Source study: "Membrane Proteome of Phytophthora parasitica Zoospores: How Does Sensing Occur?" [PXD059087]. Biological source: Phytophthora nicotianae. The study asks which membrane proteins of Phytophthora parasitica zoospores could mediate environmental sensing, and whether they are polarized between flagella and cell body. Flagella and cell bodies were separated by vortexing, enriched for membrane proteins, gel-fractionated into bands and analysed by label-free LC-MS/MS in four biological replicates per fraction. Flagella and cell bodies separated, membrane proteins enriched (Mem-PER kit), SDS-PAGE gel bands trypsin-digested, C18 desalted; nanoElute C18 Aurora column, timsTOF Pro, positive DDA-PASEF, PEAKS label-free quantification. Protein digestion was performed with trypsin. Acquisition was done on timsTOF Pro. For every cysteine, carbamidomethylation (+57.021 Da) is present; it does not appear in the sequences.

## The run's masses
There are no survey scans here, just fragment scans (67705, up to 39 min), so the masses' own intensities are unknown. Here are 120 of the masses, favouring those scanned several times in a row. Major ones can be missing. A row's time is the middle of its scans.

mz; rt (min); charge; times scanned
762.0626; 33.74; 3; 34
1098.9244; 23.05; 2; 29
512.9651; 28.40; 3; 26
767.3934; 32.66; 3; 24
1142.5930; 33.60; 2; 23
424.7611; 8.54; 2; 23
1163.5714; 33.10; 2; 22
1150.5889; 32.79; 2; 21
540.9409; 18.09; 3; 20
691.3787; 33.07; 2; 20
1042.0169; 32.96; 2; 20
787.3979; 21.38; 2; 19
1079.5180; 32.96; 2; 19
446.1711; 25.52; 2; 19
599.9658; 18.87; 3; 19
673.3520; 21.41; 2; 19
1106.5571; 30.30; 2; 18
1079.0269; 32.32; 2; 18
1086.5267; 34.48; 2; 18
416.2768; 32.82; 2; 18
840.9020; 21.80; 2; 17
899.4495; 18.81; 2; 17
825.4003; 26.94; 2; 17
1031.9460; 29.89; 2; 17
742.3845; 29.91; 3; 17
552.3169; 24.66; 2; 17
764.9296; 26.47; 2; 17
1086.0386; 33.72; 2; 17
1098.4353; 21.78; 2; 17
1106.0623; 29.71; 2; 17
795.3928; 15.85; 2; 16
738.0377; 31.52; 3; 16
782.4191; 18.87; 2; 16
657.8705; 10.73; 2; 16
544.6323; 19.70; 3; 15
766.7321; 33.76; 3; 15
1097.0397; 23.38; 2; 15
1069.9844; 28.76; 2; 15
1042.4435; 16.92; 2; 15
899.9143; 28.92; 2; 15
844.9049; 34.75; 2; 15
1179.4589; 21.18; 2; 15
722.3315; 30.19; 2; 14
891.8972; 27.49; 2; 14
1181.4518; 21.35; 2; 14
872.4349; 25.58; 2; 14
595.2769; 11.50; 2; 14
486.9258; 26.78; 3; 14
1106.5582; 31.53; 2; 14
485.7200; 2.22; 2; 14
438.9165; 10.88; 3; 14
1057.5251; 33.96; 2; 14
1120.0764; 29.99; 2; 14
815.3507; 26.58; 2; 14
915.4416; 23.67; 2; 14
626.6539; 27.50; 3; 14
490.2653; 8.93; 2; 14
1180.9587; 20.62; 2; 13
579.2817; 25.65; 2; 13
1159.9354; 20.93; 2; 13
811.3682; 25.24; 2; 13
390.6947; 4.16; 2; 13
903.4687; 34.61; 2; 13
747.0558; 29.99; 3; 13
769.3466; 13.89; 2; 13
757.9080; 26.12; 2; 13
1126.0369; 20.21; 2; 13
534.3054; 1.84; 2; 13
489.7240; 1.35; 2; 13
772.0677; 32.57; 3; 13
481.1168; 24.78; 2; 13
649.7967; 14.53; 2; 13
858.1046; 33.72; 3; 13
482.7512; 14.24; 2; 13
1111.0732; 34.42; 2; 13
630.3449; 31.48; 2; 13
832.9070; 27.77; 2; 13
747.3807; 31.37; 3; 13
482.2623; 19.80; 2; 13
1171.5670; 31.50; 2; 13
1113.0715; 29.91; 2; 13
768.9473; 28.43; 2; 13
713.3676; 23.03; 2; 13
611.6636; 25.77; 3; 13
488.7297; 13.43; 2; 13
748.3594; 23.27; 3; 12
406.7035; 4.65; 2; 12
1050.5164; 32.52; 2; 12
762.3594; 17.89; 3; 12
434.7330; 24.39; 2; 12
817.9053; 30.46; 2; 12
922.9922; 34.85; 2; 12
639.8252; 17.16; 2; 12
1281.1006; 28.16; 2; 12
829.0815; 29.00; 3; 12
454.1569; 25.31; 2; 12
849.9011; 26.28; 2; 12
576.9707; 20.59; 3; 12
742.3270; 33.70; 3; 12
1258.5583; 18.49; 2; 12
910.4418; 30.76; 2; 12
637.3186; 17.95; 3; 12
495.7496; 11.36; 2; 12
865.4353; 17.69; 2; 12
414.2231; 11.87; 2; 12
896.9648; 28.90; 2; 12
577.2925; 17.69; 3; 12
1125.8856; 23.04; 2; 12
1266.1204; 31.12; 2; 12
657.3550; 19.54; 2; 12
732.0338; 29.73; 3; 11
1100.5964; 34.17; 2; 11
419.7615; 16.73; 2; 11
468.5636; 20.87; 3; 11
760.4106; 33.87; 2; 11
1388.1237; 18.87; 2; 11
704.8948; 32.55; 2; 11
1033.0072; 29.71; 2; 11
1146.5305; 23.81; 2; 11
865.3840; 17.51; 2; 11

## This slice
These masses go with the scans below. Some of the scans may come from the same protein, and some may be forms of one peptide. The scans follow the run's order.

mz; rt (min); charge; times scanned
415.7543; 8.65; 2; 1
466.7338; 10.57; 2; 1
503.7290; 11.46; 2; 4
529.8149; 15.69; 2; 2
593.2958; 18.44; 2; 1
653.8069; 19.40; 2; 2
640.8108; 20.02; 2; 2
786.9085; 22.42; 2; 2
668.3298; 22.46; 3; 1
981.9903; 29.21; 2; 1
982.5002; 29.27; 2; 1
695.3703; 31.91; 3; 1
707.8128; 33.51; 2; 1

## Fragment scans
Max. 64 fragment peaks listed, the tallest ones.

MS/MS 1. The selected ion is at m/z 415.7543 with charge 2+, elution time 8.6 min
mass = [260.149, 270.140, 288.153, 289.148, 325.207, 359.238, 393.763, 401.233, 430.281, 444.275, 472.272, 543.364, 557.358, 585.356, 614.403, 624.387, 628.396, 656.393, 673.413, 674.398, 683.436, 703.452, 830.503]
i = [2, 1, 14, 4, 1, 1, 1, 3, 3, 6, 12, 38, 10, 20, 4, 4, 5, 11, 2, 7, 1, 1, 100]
Ion assignments: y3 +LAR 359.238; y4 +A 430.281; y5 +I 543.364; b2 +MR 288.153; b3 +I 401.233; b4 +A 472.272; b5 +L 585.356; b6 +A 656.393; b2-H2O 270.140; a4 444.275; a5 557.358; a6 628.396; precursor 830.503
Potential peptides:
* MRIALAR | 90%
From: ABC transporter ABCF family (AM587_10011107, A0A0W8CHG0)

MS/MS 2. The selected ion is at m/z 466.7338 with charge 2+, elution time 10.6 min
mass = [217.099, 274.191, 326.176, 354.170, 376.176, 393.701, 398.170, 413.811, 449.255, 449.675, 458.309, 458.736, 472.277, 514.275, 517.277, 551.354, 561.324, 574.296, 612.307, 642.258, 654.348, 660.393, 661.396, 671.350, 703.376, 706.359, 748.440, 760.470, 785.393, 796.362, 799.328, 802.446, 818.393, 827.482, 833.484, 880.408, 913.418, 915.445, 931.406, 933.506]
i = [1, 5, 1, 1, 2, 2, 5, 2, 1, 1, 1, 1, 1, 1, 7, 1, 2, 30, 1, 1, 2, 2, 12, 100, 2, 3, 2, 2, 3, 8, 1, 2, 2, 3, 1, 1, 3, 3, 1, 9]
Ion assignments: y2 +VR 274.191; y5 +GAD 517.277; y6 +G 574.296; y7 +P 671.350; y8 +N 785.393; b7-NH3 642.258; internal-PGGAD 398.170
Potential peptides:
* FNPGGADVR | 99%
From: Phospholipid:diacylglycerol acyltransferase (L914_12623, W2MZ96)

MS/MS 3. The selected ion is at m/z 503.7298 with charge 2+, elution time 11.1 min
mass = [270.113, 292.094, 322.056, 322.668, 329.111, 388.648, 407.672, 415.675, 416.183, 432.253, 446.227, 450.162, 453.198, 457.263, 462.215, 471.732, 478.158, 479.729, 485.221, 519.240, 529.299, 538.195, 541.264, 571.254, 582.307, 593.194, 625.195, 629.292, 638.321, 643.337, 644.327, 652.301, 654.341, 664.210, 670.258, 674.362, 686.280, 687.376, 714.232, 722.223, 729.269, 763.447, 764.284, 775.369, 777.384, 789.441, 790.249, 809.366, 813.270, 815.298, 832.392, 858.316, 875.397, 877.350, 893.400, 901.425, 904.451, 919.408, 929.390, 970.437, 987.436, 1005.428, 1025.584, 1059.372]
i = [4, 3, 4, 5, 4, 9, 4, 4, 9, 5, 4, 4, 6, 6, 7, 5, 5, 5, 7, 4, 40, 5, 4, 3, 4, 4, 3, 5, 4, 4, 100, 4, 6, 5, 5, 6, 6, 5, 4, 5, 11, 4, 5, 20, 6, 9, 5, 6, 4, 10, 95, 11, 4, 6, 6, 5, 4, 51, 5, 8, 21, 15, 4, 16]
Ion assignments: y4 432.253; y5 +P 529.299; y6 +D 644.327; y6^2 322.668; y7 +M 775.369; y8 +G 832.392; b5 478.158
Potential peptides:
* SSGMDPDGIK | 99%
From: Phospholipid:diacylglycerol acyltransferase (L914_12623, W2MZ96)

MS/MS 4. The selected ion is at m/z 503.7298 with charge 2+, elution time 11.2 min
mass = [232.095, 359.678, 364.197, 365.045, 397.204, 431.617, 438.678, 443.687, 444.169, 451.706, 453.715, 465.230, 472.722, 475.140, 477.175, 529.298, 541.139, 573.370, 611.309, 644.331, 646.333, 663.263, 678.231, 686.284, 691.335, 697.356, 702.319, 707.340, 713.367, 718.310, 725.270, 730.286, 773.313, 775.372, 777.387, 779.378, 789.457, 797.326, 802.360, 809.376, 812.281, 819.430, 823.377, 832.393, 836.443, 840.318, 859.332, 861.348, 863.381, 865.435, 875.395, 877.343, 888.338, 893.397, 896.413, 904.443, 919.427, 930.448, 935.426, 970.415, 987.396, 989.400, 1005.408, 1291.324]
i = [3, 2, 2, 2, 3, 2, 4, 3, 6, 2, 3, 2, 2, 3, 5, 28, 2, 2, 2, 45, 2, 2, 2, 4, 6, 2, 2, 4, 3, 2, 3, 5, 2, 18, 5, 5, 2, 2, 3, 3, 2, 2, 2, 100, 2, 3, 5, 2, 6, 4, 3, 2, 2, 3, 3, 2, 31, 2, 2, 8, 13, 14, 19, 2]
Same precursor as scan 3 and at about the same time. The peaks in common include that scan's y5, y6, y7 and y8.
Ion assignments: y5 529.298; y6 +D 644.331; y7 +M 775.372; y8 +G 832.393; y9 +S 919.427; b3 +SSG 232.095; y9-NH3^2 451.706
Potential peptides:
* SSGMDPDGIK | 99%
From: Phospholipid:diacylglycerol acyltransferase (L914_12623, W2MZ96)

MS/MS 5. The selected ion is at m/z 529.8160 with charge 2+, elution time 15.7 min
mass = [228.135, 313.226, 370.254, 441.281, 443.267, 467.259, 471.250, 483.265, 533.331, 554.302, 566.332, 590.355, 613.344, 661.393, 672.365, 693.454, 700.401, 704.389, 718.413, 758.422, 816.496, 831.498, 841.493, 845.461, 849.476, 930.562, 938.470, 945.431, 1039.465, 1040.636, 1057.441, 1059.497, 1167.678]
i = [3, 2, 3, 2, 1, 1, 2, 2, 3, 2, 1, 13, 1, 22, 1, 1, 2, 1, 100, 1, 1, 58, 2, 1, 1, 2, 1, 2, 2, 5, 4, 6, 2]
Ion assignments: y5 533.331; y6 +G 590.355; y7 +A 661.393; y8 +G 718.413; y9 +I 831.498; y10 +V 930.562; b3 +GAV 228.135; y8-H2O 700.401
Potential peptides:
* GAVIGAGSVVTK | 99%
From: Maltose/galactoside acetyltransferase domain-containing protein (L914_06718, W2LG67)

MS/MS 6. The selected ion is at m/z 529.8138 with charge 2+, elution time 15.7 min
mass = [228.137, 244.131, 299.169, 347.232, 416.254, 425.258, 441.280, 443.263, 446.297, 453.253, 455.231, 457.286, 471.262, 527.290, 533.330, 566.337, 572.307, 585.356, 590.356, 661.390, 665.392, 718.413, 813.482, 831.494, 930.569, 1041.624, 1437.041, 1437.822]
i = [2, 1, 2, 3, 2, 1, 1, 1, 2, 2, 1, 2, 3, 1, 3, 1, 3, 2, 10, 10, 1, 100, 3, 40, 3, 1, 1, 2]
The same precursor as scan 5 and at about the same time. Recurring here: that scan's b3, y5, y6, y7, y8, y9 and y10.
Ion assignments: y3 +VTK 347.232; y4 +V 446.297; y5 +S 533.330; y6 +G 590.356; y7 +A 661.390; y8 +G 718.413; y9 +I 831.494; y9^2 416.254; y10 +V 930.569; b3 +GAV 228.137; y9-H2O 813.482; internal-GSV 244.131
Potential peptides:
* GAVIGAGSVVTK | 99%
From: Maltose/galactoside acetyltransferase domain-containing protein (L914_06718, W2LG67)

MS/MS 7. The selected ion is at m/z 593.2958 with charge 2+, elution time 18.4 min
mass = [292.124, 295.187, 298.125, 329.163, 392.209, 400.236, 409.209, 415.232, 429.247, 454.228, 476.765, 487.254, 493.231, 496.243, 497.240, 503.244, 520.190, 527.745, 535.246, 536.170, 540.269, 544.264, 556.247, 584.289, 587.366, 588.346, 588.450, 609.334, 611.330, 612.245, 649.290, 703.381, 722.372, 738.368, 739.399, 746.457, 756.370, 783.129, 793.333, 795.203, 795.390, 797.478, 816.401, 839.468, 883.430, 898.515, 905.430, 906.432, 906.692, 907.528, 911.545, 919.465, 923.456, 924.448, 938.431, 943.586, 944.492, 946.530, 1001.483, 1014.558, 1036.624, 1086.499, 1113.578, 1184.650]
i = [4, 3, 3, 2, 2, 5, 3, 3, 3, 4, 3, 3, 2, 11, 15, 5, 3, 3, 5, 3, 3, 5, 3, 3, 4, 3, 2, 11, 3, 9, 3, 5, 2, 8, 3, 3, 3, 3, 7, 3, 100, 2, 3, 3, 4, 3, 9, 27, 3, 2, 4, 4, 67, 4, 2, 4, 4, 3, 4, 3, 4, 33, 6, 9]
Ion assignments: y3 +DFK 409.209; y4 +S 496.243; y5 +I 609.334; y6 +E 738.368; y7 +G 795.390; y8 +Q 923.456; y9 +Y 1086.499; y8-H2O 905.430; y8-NH3 906.432; y9-NH3^2 535.246; precursor-H2O^2 584.289
Potential peptides:
* VYQGEISDFK | 99%
From: ABC transporter ABCF family (AM587_10011107, A0A0W8CHG0)

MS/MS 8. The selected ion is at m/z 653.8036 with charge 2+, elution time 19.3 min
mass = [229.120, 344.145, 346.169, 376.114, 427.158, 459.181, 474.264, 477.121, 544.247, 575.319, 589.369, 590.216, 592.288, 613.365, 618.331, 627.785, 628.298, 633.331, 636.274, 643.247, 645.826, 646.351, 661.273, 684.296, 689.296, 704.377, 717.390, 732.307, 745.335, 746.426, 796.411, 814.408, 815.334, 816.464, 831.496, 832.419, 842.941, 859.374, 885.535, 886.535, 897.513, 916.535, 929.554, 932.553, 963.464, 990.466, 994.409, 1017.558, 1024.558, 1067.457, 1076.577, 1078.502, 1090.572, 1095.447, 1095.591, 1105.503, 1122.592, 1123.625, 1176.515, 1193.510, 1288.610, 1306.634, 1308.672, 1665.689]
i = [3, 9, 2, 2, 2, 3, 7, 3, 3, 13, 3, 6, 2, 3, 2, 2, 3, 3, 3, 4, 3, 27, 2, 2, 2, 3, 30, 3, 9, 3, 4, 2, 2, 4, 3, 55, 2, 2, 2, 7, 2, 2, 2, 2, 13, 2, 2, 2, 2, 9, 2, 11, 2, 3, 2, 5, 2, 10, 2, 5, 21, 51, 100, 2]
Ion assignments: y4 474.264; y5 +T 575.319; y6 +A 646.351; y7 +A 717.390; y8 +D 832.419; y9 +M 963.464; y10 +D 1078.502; y11 +D 1193.510; b2 +LD 229.120; b3 +D 344.145; b5 +MD 590.216; y8-H2O 814.408; b6-H2O 643.247; b8-H2O 815.334
Potential peptides:
* LDDMDAATAEVR | 99%
From: ABC transporter ABCF family (AM587_10011107, A0A0W8CHG0)

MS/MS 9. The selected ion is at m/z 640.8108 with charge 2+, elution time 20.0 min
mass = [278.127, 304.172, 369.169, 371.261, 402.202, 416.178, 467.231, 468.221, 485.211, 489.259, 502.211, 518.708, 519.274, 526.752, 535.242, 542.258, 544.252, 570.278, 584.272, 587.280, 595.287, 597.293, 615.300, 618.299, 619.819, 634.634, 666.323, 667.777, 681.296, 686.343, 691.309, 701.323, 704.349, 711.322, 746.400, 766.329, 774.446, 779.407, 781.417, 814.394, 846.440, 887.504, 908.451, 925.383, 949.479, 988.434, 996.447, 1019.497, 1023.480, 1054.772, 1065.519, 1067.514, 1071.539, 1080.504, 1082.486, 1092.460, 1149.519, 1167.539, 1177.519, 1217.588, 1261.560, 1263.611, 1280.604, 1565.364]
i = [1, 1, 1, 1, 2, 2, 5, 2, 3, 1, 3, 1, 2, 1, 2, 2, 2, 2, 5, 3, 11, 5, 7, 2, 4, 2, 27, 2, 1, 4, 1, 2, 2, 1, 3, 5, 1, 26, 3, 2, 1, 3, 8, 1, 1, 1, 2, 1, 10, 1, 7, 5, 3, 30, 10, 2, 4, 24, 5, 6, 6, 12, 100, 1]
Ion assignments: y3 +YER 467.231; y4 +Q 595.287; y5 +A 666.323; y6 +L 779.407; y7 +E 908.451; y8 +D 1023.480; y9 +G 1080.504; y10 +S 1167.539; y10^2 584.272; b5 502.211; b6 +L 615.300; b7 +A 686.343; b8 +Q 814.394; y10-H2O 1149.519; b6-H2O 597.293
Potential peptides:
* LSGDELAQYER | 99%
From: Uncharacterized protein (L917_00173, W2M481)

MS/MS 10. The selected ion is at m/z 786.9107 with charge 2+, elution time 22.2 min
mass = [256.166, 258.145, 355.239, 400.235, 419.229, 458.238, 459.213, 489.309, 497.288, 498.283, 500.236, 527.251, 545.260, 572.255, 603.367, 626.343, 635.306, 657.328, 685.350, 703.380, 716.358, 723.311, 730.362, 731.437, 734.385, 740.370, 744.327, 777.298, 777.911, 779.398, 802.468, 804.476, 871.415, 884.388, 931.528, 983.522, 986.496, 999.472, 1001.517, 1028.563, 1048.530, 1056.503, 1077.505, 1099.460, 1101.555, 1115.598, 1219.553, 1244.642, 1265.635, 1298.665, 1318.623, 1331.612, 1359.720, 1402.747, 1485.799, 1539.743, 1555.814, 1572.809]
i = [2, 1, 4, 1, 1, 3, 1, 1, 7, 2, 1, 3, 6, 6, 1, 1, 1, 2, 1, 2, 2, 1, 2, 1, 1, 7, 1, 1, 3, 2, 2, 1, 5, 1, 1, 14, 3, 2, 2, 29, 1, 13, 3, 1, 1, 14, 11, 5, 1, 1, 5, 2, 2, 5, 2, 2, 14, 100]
Ion assignments: y5 603.367; y6 +Q 731.437; y7 +A 802.468; y8 +E 931.528; y9 +P 1028.563; y10 +S 1115.598; y11 +E 1244.642; y14^2 +GSA 730.362; b3 +LGS 258.145; b6 +AES 545.260; y12-NH3 1298.665; b6-H2O 527.251; precursor-H2O^2 777.911; precursor 1572.809
Potential peptides:
* LGSAESPEAQEILTK | 99%
From: a variant or close relative of Maltose/galactoside acetyltransferase domain-containing protein (L914_06718, W2LG67)
Probable second peptide in the scan: AALVYGQMNEPPGAR, charge 2, m/z 787.40; its peaks: b3 256.166; y5 497.288; b7 703.380; y7 740.370; y8 871.415; y9 999.472; b10 1077.505; y11 1219.553; y12 1318.623

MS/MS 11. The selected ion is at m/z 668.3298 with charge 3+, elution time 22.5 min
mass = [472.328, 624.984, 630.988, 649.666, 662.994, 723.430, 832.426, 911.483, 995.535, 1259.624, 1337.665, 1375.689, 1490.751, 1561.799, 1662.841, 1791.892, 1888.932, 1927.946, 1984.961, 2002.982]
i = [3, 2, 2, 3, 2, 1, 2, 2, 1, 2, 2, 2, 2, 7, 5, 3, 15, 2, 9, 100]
Ion assignments: y4 472.328; y6 +NH 723.430; y8 +MG 911.483; y13 1490.751; y14 +A 1561.799; y15 +T 1662.841; y16 +E 1791.892; y17 +P 1888.932; y18-H2O 1927.946; precursor 2002.982
Potential peptides:
* GGPETADHVDIMGNHALIR | 90%
From: Phospholipid:diacylglycerol acyltransferase (L914_12623, W2MZ96)

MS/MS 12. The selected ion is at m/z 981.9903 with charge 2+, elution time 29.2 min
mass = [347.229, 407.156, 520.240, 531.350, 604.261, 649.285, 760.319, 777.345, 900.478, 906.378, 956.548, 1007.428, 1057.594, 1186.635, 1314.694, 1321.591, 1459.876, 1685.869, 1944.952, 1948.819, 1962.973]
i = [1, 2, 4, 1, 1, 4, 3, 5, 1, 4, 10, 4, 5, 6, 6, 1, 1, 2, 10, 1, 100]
Ion assignments: y3 +LSK 347.229; y5 +AI 531.350; y9 956.548; y10 +T 1057.594; y11 +E 1186.635; y13 +GA 1314.694; y16 +ELE 1685.869; b3 +YNE 407.156; b4 +L 520.240; b5 +E 649.285; b7 +GA 777.345; b8 +E 906.378; b9 +T 1007.428; b7-NH3 760.319; precursor 1962.973
Potential peptides:
* YNELEGAETPEAQAILSK | 99%
From: Maltose/galactoside acetyltransferase domain-containing protein (L914_06718, W2LG67)

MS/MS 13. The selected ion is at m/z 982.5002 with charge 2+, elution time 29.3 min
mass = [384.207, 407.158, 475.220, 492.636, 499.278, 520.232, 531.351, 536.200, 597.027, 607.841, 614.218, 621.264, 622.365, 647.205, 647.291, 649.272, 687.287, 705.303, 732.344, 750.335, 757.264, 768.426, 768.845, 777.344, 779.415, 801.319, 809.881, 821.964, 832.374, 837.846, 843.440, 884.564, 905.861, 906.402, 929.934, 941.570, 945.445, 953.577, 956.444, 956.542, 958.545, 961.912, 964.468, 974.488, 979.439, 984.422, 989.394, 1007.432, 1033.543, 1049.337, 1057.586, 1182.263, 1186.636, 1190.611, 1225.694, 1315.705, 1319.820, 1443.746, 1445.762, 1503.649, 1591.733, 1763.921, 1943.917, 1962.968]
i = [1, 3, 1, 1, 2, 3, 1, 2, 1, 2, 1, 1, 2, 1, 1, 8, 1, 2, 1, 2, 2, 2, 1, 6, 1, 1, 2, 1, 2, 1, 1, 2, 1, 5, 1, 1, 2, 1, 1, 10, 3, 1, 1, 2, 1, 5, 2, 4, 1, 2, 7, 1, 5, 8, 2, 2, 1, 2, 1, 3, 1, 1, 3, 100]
Ion assignments: y5 531.351; y9 956.542; y10 +T 1057.586; y11 +E 1186.636; y14 +EGA 1443.746; y16^2 +EL 843.440; b3 +YNE 407.158; b4 +L 520.232; b5 +E 649.272; b7 +GA 777.344; b8 +E 906.402; b9 +T 1007.432; b14 1503.649; a9 979.439; precursor 1962.968
Potential peptides:
* YNELEGAETPEAQAILSK with an M+1 precursor | 99%
From: Maltose/galactoside acetyltransferase domain-containing protein (L914_06718, W2LG67)

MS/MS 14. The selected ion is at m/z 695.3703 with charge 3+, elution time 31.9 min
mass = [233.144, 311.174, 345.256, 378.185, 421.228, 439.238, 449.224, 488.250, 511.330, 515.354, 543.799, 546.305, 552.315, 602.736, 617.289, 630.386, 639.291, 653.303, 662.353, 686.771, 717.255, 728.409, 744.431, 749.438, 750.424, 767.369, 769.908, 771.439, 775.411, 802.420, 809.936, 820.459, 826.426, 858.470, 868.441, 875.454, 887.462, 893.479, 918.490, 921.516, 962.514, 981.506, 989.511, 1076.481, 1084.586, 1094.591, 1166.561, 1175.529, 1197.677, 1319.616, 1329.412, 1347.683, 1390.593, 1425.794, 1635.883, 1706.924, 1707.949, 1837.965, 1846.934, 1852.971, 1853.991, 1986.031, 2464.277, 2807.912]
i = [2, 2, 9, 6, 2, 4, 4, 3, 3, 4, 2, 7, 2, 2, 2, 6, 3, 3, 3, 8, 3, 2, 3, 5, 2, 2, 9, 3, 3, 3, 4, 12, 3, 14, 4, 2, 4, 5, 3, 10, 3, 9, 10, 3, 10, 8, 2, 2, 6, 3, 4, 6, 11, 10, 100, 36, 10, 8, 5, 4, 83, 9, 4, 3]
Ion assignments: y5 511.330; y7 +TH 749.438; y8 +A 820.459; y9 +T 921.516; y10 +Y 1084.586; y11 +L 1197.677; y14^2 +NVQ 769.908; y15 +P 1635.883; y16 +A 1706.924; y17 +F 1853.991; y18^3 +M 662.353; b3 +VMF 378.185; b4 +A 449.224; b8 887.462; y15-NH3^2 809.936; y17-H2O^2 918.490; a4 421.228; internal-PNV 311.174; internal-PNVQL 552.315
Potential peptides:
* VMFAPNVQLYTATHPLGPK | 98%
From: Maltose/galactoside acetyltransferase domain-containing protein (L914_06718, W2LG67)

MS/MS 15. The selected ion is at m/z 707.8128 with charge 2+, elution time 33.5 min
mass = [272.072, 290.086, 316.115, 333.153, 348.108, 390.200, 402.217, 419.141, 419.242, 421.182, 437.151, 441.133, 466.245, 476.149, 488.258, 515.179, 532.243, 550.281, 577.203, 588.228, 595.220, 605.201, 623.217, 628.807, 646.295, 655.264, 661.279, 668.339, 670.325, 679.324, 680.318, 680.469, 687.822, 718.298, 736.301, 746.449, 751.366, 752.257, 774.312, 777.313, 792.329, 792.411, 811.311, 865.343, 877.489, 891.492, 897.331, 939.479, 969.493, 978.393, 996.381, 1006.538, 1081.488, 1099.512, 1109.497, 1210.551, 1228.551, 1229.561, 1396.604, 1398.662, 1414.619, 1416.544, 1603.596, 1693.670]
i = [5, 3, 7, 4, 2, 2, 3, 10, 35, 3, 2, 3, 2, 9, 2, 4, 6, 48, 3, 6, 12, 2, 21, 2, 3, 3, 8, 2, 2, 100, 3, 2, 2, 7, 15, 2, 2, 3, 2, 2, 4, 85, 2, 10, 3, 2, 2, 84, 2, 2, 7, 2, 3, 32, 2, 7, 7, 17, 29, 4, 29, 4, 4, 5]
Ion assignments: y3 +PFR 419.242; y4 +M 550.281; y5 +E 679.324; y6 +I 792.411; y7 +F 939.479; y8 +C 1099.512; y9 +E 1228.551; b3 +GEE 316.115; b4 +C 476.149; b5 +F 623.217; b6 +I 736.301; b7 +E 865.343; b8 +M 996.381; y3-NH3 402.217; y9-H2O 1210.551; b5-H2O 605.201; a5 595.220; precursor 1414.619; internal-ECF-H2O 419.141; internal-ECF 437.151
Potential peptides:
* GEECFIEMPFR | 99%
From: Maltose/galactoside acetyltransferase domain-containing protein (L914_06718, W2LG67)

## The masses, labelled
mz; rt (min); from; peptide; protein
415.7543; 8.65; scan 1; MRIALAR; ABC transporter ABCF family (A0A0W8CHG0)
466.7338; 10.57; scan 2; FNPGGADVR; Phospholipid:diacylglycerol acyltransferase (W2MZ96)
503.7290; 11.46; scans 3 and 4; SSGMDPDGIK; Phospholipid:diacylglycerol acyltransferase (W2MZ96)
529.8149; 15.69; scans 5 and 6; GAVIGAGSVVTK; Maltose/galactoside acetyltransferase domain-containing protein (W2LG67)
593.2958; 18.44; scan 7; VYQGEISDFK; ABC transporter ABCF family (A0A0W8CHG0)
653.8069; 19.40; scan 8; LDDMDAATAEVR; ABC transporter ABCF family (A0A0W8CHG0)
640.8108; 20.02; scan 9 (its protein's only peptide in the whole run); LSGDELAQYER; Uncharacterized protein (W2M481) (rests on one peptide)
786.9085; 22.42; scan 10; LGSAESPEAQEILTK; a variant or close relative of Maltose/galactoside acetyltransferase domain-containing protein (W2LG67)
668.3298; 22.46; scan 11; GGPETADHVDIMGNHALIR; Phospholipid:diacylglycerol acyltransferase (W2MZ96)
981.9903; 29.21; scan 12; YNELEGAETPEAQAILSK; Maltose/galactoside acetyltransferase domain-containing protein (W2LG67)
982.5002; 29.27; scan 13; YNELEGAETPEAQAILSK with an M+1 precursor; Maltose/galactoside acetyltransferase domain-containing protein (W2LG67)
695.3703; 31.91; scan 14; VMFAPNVQLYTATHPLGPK; Maltose/galactoside acetyltransferase domain-containing protein (W2LG67)
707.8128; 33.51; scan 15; GEECFIEMPFR; Maltose/galactoside acetyltransferase domain-containing protein (W2LG67)

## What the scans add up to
- Scans 1, 7 and 8: 3 peptides of ABC transporter ABCF family (AM587_10011107, A0A0W8CHG0). These scans cover residues 190-201, 229-235 and 585-594 of its 614 residues.
- Scans 2, 3, 4 and 11: 3 peptides of Phospholipid:diacylglycerol acyltransferase (L914_12623, W2MZ96). These scans cover residues 219-228, 600-608 and 625-643 of its 674 residues.
- Scans 5, 6, 10, 12, 13, 14 and 15: 5 peptides of Maltose/galactoside acetyltransferase domain-containing protein (L914_06718, W2LG67) or of its close relatives.